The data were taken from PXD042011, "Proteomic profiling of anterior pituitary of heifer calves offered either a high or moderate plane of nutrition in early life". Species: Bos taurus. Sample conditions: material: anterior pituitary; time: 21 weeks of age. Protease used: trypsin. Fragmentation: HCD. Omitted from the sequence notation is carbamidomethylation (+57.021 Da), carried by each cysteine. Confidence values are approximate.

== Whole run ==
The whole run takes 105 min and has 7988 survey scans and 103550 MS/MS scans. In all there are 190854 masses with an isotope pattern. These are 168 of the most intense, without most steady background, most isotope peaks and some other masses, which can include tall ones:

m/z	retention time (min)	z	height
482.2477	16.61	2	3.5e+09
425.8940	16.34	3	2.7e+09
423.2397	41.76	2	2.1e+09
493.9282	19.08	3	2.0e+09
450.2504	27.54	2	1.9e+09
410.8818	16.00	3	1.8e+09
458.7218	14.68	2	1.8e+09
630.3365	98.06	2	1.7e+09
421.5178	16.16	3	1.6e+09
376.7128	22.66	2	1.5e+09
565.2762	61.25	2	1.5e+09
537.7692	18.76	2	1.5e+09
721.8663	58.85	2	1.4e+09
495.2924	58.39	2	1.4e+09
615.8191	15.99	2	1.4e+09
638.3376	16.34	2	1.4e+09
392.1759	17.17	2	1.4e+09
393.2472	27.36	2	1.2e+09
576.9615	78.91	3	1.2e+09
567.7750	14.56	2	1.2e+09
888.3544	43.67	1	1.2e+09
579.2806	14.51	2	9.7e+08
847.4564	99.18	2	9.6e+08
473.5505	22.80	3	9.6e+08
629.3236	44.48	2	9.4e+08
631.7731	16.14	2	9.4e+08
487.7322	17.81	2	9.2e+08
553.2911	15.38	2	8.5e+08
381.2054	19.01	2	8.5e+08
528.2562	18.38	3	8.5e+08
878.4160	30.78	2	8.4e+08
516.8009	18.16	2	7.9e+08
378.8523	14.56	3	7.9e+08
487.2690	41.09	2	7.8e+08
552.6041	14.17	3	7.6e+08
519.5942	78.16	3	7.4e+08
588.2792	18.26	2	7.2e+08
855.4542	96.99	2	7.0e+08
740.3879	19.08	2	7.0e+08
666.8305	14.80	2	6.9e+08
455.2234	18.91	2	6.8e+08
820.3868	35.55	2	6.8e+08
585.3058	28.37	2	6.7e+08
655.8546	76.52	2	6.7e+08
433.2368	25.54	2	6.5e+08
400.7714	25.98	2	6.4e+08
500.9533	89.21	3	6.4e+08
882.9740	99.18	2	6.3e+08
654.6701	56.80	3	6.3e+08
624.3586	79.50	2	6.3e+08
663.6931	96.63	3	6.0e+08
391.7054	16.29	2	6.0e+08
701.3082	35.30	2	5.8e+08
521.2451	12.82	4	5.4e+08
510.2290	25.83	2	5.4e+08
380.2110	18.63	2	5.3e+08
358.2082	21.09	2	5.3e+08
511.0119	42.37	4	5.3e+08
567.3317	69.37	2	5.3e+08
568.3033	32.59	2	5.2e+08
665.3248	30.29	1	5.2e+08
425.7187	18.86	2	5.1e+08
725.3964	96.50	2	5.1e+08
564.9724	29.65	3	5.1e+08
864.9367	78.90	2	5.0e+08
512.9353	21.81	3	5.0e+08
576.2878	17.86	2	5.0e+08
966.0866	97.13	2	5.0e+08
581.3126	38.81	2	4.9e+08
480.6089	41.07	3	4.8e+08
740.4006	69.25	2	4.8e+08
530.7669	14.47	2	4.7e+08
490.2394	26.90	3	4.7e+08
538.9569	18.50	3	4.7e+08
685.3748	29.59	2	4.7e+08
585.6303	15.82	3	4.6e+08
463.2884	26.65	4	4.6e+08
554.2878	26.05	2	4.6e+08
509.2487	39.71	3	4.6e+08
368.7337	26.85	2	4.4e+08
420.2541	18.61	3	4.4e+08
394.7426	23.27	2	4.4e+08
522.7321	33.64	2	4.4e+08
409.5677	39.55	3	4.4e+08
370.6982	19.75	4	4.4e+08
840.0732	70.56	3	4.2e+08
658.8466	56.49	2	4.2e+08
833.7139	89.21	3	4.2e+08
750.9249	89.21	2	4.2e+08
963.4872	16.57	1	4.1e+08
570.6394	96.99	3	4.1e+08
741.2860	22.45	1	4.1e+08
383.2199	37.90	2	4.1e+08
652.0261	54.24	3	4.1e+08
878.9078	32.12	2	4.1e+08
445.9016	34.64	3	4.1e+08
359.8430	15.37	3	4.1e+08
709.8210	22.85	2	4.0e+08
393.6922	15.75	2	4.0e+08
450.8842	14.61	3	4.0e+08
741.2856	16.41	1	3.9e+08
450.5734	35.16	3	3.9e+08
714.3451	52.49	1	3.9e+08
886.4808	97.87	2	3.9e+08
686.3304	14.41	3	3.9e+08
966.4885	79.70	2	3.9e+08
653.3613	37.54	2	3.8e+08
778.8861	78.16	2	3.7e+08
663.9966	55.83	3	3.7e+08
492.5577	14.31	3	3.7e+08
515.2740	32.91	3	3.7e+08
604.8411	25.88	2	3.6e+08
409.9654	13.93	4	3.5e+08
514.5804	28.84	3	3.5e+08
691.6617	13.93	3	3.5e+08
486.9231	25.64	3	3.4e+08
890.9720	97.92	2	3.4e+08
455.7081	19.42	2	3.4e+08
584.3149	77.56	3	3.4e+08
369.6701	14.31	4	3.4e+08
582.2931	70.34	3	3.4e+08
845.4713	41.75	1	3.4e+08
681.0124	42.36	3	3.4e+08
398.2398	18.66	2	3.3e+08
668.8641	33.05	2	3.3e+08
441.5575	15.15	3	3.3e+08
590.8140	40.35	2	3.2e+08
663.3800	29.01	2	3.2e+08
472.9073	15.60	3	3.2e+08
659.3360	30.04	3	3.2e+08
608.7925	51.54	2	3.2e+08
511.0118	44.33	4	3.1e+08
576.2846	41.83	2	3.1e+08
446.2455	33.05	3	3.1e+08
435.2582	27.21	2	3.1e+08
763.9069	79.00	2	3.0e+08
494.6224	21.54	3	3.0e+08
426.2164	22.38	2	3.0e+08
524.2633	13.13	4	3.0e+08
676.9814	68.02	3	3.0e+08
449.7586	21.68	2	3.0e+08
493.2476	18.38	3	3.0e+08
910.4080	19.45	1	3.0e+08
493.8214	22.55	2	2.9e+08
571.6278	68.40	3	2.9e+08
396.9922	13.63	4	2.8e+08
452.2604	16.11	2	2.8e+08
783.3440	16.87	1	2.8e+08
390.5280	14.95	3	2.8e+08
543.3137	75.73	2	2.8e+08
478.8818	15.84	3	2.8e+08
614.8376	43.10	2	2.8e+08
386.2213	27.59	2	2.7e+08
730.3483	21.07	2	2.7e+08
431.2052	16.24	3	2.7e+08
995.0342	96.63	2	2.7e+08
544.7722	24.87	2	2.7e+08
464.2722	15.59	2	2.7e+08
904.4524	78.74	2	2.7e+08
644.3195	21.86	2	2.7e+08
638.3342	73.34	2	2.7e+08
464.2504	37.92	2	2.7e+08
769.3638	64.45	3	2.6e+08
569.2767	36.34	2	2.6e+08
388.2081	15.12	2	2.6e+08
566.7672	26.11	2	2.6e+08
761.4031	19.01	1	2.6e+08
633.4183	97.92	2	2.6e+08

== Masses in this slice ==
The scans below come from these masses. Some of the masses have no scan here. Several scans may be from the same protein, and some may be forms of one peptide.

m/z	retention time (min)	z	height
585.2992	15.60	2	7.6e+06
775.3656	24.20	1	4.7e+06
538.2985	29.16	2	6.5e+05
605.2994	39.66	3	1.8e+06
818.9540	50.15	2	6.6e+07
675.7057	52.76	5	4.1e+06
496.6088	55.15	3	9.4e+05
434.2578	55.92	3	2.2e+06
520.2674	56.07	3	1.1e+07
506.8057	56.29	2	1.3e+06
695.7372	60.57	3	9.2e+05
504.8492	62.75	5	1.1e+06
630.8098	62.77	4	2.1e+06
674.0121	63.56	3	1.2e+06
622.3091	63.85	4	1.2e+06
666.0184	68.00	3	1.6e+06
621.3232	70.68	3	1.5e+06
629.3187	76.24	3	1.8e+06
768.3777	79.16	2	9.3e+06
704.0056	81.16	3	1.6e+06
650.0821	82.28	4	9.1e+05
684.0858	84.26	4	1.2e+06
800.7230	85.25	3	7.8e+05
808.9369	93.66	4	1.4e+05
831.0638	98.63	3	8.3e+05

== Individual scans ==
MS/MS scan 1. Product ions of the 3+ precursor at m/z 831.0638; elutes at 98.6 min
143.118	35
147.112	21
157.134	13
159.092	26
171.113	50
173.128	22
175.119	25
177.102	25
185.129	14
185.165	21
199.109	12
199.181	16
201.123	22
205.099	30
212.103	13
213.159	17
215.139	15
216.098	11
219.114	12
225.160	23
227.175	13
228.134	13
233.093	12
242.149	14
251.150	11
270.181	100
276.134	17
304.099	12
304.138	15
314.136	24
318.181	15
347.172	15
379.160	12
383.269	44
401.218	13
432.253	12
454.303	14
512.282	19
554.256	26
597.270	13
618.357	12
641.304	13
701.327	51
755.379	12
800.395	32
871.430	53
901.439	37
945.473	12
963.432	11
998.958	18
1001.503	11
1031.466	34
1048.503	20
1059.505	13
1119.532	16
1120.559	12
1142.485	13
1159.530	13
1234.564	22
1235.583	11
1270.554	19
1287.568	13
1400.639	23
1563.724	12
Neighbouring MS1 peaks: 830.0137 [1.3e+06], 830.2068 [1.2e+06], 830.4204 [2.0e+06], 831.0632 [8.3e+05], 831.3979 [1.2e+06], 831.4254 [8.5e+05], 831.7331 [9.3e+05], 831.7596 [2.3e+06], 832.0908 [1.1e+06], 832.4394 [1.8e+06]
Annotated peaks:
175.119	y1
242.149	internal GLA
276.134	b3
314.136	internal PTD
347.172	b4
554.256	y4
701.327	y5
800.395	y6
901.439	y7
945.473	b10
1031.466	y8-NH3
1048.503	y8
1059.505	b11
1119.532	y9
1234.564	y10
Leading candidate: AGFALDEGLANPTDAFTVFYSER - 99%
From: N-acyl-aliphatic-L-amino acid amidohydrolase (ACY1, F6REA4)
Likely co-fragmented peptide: GLVLIAFSQYLQQCPFDEHVK (3+, m/z 831.43): y1 147.112, b2 171.113, b3 270.181, y4 512.282, y7 871.430, y12 1563.724

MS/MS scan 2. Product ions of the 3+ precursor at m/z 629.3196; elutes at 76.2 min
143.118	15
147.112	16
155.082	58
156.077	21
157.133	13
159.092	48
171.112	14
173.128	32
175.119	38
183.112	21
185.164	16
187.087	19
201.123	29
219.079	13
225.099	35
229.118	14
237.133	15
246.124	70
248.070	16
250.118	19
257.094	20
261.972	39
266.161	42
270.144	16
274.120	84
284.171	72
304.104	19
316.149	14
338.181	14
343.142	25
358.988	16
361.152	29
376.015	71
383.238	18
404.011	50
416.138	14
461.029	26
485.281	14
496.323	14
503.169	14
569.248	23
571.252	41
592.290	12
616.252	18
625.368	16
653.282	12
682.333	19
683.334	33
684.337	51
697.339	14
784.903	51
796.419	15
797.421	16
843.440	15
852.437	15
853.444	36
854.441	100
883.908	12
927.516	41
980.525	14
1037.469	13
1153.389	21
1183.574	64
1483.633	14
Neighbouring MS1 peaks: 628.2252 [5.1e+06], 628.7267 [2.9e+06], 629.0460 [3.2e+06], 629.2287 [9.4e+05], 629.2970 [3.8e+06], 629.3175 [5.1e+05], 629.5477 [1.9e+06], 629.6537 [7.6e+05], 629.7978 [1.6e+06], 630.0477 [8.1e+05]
Annotated peaks: no assignments
Leading candidate: unassigned

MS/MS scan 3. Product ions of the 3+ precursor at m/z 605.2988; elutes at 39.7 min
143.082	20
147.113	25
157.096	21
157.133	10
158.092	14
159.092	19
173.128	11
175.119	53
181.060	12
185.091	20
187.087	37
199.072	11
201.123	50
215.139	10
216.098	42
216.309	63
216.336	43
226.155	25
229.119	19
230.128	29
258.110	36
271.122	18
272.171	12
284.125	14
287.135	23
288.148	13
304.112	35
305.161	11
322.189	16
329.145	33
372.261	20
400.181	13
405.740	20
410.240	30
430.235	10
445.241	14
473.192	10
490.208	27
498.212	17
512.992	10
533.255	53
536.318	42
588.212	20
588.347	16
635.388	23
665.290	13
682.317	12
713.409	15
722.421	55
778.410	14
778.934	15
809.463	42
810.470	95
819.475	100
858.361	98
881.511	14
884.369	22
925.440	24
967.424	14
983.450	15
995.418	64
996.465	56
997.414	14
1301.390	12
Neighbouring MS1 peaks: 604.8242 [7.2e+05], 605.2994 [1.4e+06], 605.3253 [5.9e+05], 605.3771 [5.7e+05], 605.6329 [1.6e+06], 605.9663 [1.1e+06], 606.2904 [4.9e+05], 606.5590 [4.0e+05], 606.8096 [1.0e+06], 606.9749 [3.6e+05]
Annotated peaks:
158.092	y1-NH3
175.119	y1
305.161	y2-NH3
322.189	y2
410.240	y7++
498.212	b9++
536.318	y4
635.388	y5
722.421	y6
819.475	y7
858.361	b8
967.424	a9
995.418	b9
Leading candidate: (ac)-ASEGREGEHPSVTLFR - 90%
From: N-acyl-aliphatic-L-amino acid amidohydrolase (ACY1, F6REA4)
Likely co-fragmented peptide: ADAAAPPPPFVR (2+, m/z 604.82): b3 258.110, b4 329.145, b5 400.181, y7 809.463

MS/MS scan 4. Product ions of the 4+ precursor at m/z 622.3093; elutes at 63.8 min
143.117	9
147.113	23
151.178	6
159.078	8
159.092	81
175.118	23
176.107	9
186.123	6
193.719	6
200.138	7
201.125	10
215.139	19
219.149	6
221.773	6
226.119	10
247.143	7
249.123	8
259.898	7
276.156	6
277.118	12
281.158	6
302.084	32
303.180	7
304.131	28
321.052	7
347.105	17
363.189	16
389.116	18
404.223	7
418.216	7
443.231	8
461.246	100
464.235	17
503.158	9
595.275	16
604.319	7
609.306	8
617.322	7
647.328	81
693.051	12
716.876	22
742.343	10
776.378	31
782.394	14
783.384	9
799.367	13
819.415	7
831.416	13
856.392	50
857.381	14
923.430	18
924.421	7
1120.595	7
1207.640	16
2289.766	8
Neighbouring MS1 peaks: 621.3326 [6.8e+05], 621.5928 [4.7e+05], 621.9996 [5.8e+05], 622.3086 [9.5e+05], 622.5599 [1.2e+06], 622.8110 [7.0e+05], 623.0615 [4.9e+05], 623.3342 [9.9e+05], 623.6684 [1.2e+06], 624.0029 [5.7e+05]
Annotated peaks:
159.078	internal GT
159.092	immonium W
175.118	y1
226.119	internal PAG
249.123	internal FE-CO
277.118	internal FE
303.180	y2
404.223	y3
418.216	b3
443.231	y4-H2O
461.246	y4
604.319	b12++
647.328	y5
716.876	b15++
776.378	y6
782.394	b16++
923.430	y7
1120.595	b11
1207.640	b12
Leading candidate: NFRPAGGAVLHSPGAMFEWGTQR - 99%
From: Protein rogdi homolog (ROGDI, Q148F6)

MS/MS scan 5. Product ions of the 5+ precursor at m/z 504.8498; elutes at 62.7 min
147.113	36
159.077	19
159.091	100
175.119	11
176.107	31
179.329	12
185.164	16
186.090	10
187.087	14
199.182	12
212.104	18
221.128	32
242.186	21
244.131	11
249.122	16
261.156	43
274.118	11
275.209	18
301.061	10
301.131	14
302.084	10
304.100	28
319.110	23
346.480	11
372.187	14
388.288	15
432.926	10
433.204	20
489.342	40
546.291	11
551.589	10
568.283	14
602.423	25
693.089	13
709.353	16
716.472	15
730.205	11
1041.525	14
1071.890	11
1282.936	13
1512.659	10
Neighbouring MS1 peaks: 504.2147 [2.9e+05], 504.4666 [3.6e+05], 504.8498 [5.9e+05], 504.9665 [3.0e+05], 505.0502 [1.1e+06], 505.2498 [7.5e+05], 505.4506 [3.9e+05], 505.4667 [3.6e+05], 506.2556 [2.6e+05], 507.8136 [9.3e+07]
Annotated peaks:
147.113	y1
159.091	immonium W
221.128	a2
249.122	b2
275.209	y2
388.288	y3
489.342	y4
602.423	y5
716.472	y6
Leading candidate: FTDDDRTDHLSWEWNLTIKK - 90%
From: Rho GDP-dissociation inhibitor 1 (ARHGDIA, P19803)

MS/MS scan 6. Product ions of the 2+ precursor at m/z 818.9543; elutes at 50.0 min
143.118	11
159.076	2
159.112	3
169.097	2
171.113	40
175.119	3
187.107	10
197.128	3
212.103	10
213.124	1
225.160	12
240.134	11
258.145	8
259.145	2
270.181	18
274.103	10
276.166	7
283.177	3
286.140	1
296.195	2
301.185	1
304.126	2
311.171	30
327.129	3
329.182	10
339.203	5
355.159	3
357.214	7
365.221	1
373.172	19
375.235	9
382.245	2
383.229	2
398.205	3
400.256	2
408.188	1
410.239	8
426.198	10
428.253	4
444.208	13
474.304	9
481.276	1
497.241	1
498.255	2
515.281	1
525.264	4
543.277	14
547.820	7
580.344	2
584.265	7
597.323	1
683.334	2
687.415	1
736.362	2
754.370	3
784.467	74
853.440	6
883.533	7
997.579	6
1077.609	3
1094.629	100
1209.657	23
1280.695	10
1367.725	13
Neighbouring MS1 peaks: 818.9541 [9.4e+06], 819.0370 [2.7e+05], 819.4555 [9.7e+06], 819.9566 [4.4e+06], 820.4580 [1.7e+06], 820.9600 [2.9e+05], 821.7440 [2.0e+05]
Annotated peaks:
143.118	a2
159.076	internal SA
159.112	internal VS-CO
169.097	internal VS-H2O
171.113	b2
175.119	y1
187.107	internal VS
197.128	internal VP
212.103	internal PN
240.134	internal AVS-H2O
258.145	internal AVS
270.181	b3
274.103	internal SAD
276.166	y2
311.171	internal PNV
327.129	internal DPN
329.182	internal AVSA
339.203	b4-H2O
357.214	b4
373.172	internal VSAD
375.235	y3
400.256	a5
410.239	b5-H2O
426.198	internal DPNV
428.253	b5
474.304	y4
515.281	a6
525.264	b6-H2O
543.277	b6
547.820	y10++
687.415	y6
736.362	b8-H2O
754.370	b8
784.467	y7
853.440	b9
883.533	y8
997.579	y9
1077.609	y10-NH3
1094.629	y10
1209.657	y11
1280.695	y12
1367.725	y13
Leading candidate: VAVSADPNVPNVVVTR - 99%
From: Rho GDP-dissociation inhibitor 1 (ARHGDIA, P19803)

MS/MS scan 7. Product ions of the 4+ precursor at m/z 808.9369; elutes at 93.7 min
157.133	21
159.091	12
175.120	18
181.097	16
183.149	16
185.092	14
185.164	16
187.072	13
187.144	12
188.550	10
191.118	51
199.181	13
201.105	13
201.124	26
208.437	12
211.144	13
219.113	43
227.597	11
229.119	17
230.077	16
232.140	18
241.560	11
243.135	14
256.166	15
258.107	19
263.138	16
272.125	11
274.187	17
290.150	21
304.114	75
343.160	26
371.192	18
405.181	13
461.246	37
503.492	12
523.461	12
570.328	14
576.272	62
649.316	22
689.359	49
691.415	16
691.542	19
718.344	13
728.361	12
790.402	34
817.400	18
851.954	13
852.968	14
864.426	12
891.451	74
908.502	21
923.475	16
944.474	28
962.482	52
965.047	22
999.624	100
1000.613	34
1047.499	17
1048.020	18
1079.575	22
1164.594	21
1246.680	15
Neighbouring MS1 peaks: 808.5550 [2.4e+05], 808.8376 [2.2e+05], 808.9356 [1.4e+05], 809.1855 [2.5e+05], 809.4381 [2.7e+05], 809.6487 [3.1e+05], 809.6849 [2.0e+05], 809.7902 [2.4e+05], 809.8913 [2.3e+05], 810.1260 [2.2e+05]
Annotated peaks:
175.120	y1
201.124	b2
232.140	y2
343.160	internal LND
461.246	y4
576.272	y5
689.359	y6
790.402	y7
851.954	b15++
891.451	y8
908.502	b16++
944.474	y9-H2O
962.482	y9
965.047	b17++
1079.575	b19++
1164.594	b10
Leading candidate: ISEEILGERHPQTIVLLNDLATTLDTQGR - 99%
From: Tetratricopeptide repeat domain 19 (TTC19, A0AAA9SNM2)

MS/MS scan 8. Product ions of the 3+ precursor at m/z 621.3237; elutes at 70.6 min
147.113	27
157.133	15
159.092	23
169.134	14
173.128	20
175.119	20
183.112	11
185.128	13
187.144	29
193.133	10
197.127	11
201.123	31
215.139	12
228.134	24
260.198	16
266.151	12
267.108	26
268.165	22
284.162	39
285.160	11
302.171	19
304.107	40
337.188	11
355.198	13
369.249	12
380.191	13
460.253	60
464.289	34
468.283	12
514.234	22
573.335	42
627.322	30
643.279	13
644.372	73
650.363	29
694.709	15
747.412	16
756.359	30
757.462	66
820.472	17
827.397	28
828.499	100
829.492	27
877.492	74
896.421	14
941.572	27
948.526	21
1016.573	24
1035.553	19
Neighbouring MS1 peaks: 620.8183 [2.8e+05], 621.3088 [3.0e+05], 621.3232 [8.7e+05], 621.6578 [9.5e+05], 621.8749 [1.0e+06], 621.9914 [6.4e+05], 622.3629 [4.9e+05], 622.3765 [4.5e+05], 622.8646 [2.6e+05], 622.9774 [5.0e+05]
Annotated peaks:
147.113	y1
159.092	immonium W
228.134	internal GGL
260.198	y2
464.289	y4
627.322	b6
650.363	y5
756.359	b7
820.472	y7
827.397	b8
877.492	y8
896.421	b9-H2O
948.526	y9
1035.553	y10
Leading candidate: IGRGQDEASAGGLWGFIK - 99%
From: Protein PRRC1 (PRRC1, E1BLF0)
Likely co-fragmented peptide: LSTIALALGVER (2+, m/z 621.87): y1 175.119, b2 201.123, b3 302.171, y4 460.253, y5 573.335, y6 644.372, y8 828.499, y9 941.572

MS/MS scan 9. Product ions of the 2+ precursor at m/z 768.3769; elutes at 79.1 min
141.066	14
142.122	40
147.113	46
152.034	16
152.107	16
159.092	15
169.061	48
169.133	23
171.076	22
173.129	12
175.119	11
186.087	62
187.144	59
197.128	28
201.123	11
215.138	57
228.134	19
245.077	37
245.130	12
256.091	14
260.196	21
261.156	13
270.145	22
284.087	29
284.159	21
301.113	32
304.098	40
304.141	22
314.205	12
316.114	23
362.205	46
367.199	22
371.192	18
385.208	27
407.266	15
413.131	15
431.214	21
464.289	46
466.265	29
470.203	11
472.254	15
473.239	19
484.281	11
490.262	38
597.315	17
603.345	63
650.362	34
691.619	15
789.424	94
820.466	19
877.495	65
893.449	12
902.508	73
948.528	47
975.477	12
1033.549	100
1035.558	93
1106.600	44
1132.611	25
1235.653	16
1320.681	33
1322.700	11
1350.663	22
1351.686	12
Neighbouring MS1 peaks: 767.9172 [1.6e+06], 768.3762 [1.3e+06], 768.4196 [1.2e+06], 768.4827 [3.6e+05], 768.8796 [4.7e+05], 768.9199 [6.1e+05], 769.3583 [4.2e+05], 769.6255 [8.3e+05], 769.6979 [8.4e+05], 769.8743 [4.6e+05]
Against scan 8, the neutral mass is about 326.21 Da lighter. The peaks in common include that scan's y1, y2, y4, y5, y7, y8, y9 and y10. Shifted by that mass: that scan's b6 to 301.113 (b3 here).
Annotated peaks:
147.113	y1
159.092	immonium W
169.061	b2-NH3
186.087	b2
228.134	internal GGL
260.196	y2
284.087	b3-NH3
301.113	b3
316.114	internal DEA
407.266	y3
413.131	b4-NH3
464.289	y4
650.362	y5
820.466	y7
877.495	y8
948.528	y9
1035.558	y10
1106.600	y11
1235.653	y12
1350.663	y13
Leading candidate: GQDEASAGGLWGFIK - 99%
From: Protein PRRC1 (PRRC1, E1BLF0)
Likely co-fragmented peptide: LTSTVMLWLQTNK (2+, m/z 767.92): b2 215.138, y2 261.156, y3 362.205, y4 490.262, y5 603.345, y6 789.424, y7 902.508, y8 1033.549, y9 1132.611

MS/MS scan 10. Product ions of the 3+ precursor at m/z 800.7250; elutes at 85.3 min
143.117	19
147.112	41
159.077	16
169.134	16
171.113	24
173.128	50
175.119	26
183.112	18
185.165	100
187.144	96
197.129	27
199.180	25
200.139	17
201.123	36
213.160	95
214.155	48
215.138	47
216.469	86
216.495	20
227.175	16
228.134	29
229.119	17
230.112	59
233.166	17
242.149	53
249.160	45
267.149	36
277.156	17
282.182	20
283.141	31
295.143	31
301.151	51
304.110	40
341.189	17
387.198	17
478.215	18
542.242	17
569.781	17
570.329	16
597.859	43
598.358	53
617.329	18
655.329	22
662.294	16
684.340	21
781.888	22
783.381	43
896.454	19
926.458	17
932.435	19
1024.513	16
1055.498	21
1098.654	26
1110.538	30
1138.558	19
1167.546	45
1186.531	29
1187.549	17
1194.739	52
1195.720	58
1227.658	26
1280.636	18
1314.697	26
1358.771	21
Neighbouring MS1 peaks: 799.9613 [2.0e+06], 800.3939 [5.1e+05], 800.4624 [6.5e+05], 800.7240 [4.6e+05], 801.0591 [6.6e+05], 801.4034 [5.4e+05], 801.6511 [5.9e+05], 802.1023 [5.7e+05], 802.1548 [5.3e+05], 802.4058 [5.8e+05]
Annotated peaks: no assignments
Leading candidate: no peptide assigned

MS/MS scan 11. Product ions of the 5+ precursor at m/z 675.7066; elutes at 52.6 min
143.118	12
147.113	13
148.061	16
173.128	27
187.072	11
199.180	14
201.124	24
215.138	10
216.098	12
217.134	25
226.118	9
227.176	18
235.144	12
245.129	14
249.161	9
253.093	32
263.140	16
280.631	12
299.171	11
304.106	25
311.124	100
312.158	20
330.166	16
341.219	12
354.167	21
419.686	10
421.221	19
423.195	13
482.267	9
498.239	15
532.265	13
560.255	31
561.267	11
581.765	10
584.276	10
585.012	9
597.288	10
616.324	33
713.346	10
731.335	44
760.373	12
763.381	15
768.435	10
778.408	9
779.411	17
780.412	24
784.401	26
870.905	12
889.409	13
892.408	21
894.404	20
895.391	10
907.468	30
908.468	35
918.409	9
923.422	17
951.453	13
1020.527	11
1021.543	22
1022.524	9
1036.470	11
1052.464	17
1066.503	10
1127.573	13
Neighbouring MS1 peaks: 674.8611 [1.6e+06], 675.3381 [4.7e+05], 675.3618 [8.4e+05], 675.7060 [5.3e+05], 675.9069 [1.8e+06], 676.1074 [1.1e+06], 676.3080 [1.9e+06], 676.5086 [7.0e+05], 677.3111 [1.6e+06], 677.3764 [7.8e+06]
Annotated peaks:
148.061	y1
253.093	b2
280.631	b5++
311.124	y2
354.167	b6++
419.686	b7++
421.221	internal PSHV
423.195	b4
532.265	a5
560.255	b5
731.335	y6
894.404	y7
951.453	b8
Leading candidate: HDLGHFMLHCLTTDKYDGHTTYPSHVYE - 90%
From: Flavin reductase (NADPH) (BLVRB, P52556)

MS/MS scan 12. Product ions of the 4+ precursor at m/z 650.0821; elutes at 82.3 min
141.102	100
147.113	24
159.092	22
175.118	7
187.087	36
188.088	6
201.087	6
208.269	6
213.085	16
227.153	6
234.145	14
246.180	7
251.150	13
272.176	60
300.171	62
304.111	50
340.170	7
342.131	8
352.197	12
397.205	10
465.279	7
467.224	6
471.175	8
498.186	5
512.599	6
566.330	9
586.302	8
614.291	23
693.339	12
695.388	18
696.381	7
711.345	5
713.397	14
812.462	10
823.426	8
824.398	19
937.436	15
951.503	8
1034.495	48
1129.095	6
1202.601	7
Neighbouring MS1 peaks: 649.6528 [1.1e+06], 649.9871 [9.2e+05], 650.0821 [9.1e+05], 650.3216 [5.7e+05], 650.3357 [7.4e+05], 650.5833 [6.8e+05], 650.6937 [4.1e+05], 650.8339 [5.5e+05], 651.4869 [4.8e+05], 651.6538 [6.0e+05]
Annotated peaks:
147.113	y1
246.180	y2
352.197	b3
465.279	b4
566.330	b5
695.388	b6-H2O
713.397	b6
812.462	b7
823.426	y7
951.503	y8
1202.601	y11
Leading candidate: TIHLTFVPDEEIGGHQGMELFVK - 90%
From: N-acyl-aliphatic-L-amino acid amidohydrolase (ACY1, F6REA4)
Likely co-fragmented peptide: LWFTLDHPPEGWAYSK (3+, m/z 649.65): y2 234.145, b2 300.171, y3 397.205, y6 711.345, y8 937.436, y9 1034.495

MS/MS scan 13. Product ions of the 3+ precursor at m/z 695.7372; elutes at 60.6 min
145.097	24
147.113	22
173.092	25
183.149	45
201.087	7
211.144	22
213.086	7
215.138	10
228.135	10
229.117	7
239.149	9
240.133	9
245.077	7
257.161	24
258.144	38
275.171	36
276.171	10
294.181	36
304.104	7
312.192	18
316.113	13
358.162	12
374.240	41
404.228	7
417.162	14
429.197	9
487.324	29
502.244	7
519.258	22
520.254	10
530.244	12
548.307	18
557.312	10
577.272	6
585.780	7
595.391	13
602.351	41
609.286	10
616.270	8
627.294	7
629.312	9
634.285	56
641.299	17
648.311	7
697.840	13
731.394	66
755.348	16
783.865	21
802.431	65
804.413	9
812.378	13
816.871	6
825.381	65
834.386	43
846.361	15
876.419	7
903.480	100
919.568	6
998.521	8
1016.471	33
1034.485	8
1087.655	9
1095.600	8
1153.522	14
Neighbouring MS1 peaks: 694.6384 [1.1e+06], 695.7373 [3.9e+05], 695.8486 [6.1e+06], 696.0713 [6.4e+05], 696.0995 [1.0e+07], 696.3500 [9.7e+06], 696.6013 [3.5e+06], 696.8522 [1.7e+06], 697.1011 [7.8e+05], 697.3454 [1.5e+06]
Annotated peaks:
404.228	b5-H2O
548.307	b12++
595.391	y5
919.568	y8
1087.655	y10
1095.600	b12
Leading candidate: AGPPVPASHIAPAPVQPPLIR - 60%
From: AT-rich interaction domain 1A (ARID1A, A0A3Q1M2B9), if the peptide is right
Likely co-fragmented peptide: KFQDDPDGLHQLDGTPLTAEDIVQK (4+, m/z 695.85): y1 147.113, y2 275.171, b2 276.171, y3 374.240, y4 487.324, b4 519.258, y5 602.351, b5 634.285, y6 731.394, y7 802.431, b7 846.361, y8 903.480, b9 1016.471, b10 1153.522

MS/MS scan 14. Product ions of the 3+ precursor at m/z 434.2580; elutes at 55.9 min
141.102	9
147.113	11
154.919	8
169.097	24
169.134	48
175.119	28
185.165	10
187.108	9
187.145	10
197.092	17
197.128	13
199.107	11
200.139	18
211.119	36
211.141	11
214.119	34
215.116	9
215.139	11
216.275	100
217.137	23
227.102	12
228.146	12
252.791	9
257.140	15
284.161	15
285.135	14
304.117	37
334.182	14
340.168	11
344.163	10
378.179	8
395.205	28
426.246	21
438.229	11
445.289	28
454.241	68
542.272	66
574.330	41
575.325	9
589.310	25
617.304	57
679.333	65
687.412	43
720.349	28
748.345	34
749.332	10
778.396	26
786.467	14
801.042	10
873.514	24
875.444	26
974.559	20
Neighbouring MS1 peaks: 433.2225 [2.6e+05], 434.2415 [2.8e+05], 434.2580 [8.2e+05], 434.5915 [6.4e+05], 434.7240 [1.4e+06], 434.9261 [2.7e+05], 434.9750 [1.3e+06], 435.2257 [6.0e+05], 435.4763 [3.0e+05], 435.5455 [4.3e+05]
Annotated peaks:
147.113	y1
197.092	b2-NH3
214.119	b2
445.289	y4
574.330	y5
687.412	y6
873.514	y8
974.559	y9
Leading candidate: VNLTSVLEAARK - 99%
From: Peroxiredoxin-like 2A (PRXL2A, Q3ZBK2)

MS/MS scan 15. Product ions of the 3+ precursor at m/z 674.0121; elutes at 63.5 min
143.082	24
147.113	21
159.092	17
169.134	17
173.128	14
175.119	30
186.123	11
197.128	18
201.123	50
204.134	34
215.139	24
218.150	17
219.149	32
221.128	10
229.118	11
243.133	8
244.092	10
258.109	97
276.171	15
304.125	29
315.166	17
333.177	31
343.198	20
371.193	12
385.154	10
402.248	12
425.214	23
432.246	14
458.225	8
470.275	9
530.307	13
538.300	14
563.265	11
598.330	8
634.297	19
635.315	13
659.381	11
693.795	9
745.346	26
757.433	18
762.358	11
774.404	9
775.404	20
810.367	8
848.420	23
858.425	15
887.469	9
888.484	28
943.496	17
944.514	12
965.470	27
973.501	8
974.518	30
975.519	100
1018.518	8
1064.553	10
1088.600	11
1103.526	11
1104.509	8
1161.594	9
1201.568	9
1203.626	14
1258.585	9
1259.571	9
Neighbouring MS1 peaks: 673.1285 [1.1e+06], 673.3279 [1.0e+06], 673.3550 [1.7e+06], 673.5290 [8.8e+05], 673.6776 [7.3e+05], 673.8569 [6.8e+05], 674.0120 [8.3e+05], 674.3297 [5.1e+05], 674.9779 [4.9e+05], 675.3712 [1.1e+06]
Annotated peaks:
147.113	y1
159.092	immonium W
204.134	y3++
745.346	b6
762.358	y6-NH3
858.425	b7
965.470	y7
1064.553	y8
1161.594	y9
Leading candidate: EKRTDDIPVWDQEFLK as its M+1 isotope - 75%
From: S-phase kinase-associated protein 1 (SKP1, Q3ZCF3), if the peptide is right

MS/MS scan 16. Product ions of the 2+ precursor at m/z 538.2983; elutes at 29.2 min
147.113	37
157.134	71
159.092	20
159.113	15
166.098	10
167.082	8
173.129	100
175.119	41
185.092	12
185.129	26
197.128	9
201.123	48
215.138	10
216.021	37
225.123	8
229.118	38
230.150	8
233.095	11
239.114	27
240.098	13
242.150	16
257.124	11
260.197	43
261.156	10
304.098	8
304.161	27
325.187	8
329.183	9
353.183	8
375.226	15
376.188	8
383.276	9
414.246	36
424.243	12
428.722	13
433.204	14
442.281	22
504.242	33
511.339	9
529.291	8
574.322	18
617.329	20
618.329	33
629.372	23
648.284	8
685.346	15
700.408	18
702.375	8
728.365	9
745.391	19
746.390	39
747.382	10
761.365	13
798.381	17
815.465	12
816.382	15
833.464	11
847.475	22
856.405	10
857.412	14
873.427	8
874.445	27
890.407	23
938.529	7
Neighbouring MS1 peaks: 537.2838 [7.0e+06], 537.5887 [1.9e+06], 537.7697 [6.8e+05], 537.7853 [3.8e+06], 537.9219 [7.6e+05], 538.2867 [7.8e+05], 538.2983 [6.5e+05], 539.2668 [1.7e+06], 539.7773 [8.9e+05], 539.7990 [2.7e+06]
Annotated peaks: no assignments
Leading candidate: unidentified

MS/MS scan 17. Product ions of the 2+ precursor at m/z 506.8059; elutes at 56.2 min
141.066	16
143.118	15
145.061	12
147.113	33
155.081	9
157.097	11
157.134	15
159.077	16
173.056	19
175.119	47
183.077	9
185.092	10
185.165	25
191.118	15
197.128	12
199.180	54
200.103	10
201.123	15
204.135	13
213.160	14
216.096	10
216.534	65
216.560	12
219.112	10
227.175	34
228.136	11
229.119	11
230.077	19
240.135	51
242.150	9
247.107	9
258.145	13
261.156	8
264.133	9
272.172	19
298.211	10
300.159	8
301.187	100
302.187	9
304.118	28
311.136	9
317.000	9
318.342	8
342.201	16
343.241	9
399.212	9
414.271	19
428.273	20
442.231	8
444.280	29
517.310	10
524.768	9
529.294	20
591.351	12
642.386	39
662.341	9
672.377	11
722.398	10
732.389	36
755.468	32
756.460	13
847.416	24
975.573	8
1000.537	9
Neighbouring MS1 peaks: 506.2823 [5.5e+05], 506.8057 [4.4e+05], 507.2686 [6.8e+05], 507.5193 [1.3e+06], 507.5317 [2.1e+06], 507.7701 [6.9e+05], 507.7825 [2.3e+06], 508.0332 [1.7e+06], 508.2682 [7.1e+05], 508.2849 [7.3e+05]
Annotated peaks:
141.066	b2-H2O
147.113	y1
159.077	b2
204.135	y2
240.135	b3-H2O
258.145	b3
301.187	y3
342.201	internal LLD
414.271	y4
529.294	y5
642.386	y6
755.468	y7
Leading candidate: GTVLLDLPGK - 99%
From: Anion exchange protein (SLC4A1, Q9XSW5)

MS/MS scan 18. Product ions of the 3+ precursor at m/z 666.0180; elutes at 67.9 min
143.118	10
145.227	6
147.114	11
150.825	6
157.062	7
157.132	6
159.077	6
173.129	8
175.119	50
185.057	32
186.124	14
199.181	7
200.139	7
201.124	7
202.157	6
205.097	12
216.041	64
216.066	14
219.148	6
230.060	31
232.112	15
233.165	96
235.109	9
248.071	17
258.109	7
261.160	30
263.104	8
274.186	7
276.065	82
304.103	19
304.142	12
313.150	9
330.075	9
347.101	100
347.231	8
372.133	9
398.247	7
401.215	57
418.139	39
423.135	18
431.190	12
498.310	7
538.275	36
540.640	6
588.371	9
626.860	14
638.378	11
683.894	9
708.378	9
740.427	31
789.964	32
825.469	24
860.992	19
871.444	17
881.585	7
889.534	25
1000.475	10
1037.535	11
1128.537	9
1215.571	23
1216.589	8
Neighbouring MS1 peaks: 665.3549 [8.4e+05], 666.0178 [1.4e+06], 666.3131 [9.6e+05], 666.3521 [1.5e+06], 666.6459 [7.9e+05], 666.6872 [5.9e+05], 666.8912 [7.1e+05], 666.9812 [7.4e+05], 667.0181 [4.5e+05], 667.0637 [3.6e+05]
Annotated peaks:
175.119	y1
248.071	a2
258.109	internal DAA
276.065	b2
347.101	b3
418.139	b4
498.310	y8++
626.860	y11++
638.378	y5-NH3
740.427	y13++
789.964	y14++
825.469	y15++
860.992	y16++
Leading candidate: CDAAVNLAGENILNPLRR - 90%
From: Epimerase family protein SDR39U1 (SDR39U1, Q17QH8)

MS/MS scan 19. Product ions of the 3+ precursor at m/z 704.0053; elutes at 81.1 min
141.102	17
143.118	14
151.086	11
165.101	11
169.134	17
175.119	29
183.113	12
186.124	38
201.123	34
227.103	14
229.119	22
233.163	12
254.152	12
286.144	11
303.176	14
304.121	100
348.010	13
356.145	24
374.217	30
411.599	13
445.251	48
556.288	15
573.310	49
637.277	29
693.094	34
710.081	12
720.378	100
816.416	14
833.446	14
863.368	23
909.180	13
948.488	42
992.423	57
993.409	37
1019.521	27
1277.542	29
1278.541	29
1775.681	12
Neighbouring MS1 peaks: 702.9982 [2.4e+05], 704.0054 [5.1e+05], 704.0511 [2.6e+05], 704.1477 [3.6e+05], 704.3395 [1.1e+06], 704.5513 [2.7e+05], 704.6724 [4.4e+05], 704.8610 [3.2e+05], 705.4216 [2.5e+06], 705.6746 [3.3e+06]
Annotated peaks:
175.119	y1
201.123	internal EV-CO
227.103	internal PE
229.119	internal EV
303.176	y2
356.145	internal PEE
374.217	y3
445.251	y4
556.288	y5-NH3
573.310	y5
637.277	b5
720.378	y6
863.368	b7
948.488	y8
992.423	b8
1019.521	y9
1277.542	b11
1278.541	b11 iso1
Leading candidate: FRDMSPEEVADLFQAAQR - 99%
From: Bis(5'-adenosyl)-triphosphatase (FHIT, Q1KZG4)

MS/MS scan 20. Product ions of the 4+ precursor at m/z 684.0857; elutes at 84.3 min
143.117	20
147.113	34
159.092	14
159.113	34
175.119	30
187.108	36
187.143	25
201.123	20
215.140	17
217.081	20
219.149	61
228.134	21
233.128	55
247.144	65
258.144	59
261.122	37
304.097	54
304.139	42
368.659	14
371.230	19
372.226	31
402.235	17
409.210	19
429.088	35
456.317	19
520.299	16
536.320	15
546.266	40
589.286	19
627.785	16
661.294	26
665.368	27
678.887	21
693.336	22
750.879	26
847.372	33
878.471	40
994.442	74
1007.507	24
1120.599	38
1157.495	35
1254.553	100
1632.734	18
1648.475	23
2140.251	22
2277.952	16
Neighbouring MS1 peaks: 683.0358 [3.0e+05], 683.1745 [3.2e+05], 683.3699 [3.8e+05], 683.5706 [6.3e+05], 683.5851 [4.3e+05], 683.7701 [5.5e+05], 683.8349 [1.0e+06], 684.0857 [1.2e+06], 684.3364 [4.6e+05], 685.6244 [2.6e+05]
Annotated peaks:
147.113	y1
159.092	immonium W
258.144	internal SVA
371.230	internal LSVA
409.210	y3
546.266	y4
589.286	b10-NH3++
627.785	y9++
661.294	y5
847.372	y6
1157.495	y8
1254.553	y9
Leading candidate: RKYSNEDTLSVALPYFWDHFDK as its M+2 isotope - 90%
From: Elongation factor 1-gamma (EEF1G, Q3SZV3)

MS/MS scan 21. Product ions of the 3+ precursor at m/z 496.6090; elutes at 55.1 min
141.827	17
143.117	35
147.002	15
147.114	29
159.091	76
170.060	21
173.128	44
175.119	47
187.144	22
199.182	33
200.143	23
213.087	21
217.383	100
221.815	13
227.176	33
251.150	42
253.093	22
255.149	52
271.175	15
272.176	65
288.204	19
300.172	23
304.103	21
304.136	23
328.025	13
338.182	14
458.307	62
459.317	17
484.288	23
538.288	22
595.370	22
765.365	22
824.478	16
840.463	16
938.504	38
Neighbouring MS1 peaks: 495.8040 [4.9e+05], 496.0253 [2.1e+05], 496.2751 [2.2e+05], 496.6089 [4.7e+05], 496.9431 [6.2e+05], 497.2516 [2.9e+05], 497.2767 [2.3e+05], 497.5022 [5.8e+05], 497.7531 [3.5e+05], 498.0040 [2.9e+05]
Annotated peaks:
159.091	immonium W
175.119	y1
271.175	y2-NH3
272.176	a2
288.204	y2
300.172	b2
458.307	y4
538.288	y9++
595.370	y5
938.504	y8
Leading candidate: WLLHDEVHAVLR - 99%
From: Protein rogdi homolog (ROGDI, Q148F6)

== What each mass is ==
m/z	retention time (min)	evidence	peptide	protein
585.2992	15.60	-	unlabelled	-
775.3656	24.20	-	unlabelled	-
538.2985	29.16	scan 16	unlabelled	-
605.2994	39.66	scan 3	(ac)-ASEGREGEHPSVTLFR	ACY1
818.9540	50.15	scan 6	VAVSADPNVPNVVVTR	ARHGDIA
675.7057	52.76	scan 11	HDLGHFMLHCLTTDKYDGHTTYPSHVYE	BLVRB
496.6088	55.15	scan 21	WLLHDEVHAVLR	ROGDI
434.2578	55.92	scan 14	VNLTSVLEAARK	PRXL2A
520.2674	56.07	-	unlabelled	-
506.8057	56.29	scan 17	GTVLLDLPGK	SLC4A1
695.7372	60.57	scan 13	AGPPVPASHIAPAPVQPPLIR (uncertain)	ARID1A, if the peptide is right
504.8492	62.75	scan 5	FTDDDRTDHLSWEWNLTIKK	ARHGDIA
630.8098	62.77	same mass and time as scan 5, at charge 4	FTDDDRTDHLSWEWNLTIKK	ARHGDIA
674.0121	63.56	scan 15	EKRTDDIPVWDQEFLK as its M+1 isotope (uncertain)	SKP1, if the peptide is right
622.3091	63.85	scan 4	NFRPAGGAVLHSPGAMFEWGTQR	ROGDI
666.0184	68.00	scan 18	CDAAVNLAGENILNPLRR	SDR39U1
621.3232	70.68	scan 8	IGRGQDEASAGGLWGFIK	PRRC1
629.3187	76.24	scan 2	unlabelled	-
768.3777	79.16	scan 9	GQDEASAGGLWGFIK	PRRC1
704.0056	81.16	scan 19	FRDMSPEEVADLFQAAQR	FHIT
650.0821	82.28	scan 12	TIHLTFVPDEEIGGHQGMELFVK	ACY1
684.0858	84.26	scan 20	RKYSNEDTLSVALPYFWDHFDK as its M+2 isotope	EEF1G
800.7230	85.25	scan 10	unlabelled	-
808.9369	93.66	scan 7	ISEEILGERHPQTIVLLNDLATTLDTQGR	TTC19
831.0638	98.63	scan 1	AGFALDEGLANPTDAFTVFYSER	ACY1

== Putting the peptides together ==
- Scans 1, 3 and 12: 3 peptides of N-acyl-aliphatic-L-amino acid amidohydrolase (ACY1, F6REA4). These scans cover residues 2-17, 138-160 and 169-191 of its 408 residues.
- Scans 4 and 21: 2 peptides of Protein rogdi homolog (ROGDI, Q148F6). These scans cover residues 21-32 and 216-238 of its 287 residues.
- Scans 5 and 6: 2 peptides of Rho GDP-dissociation inhibitor 1 (ARHGDIA, P19803). These scans cover residues 59-74 and 181-200 of its 204 residues.
- Scans 8 and 9: 2 peptides of Protein PRRC1 (PRRC1, E1BLF0). These scans cover residues 199-216 of its 443 residues.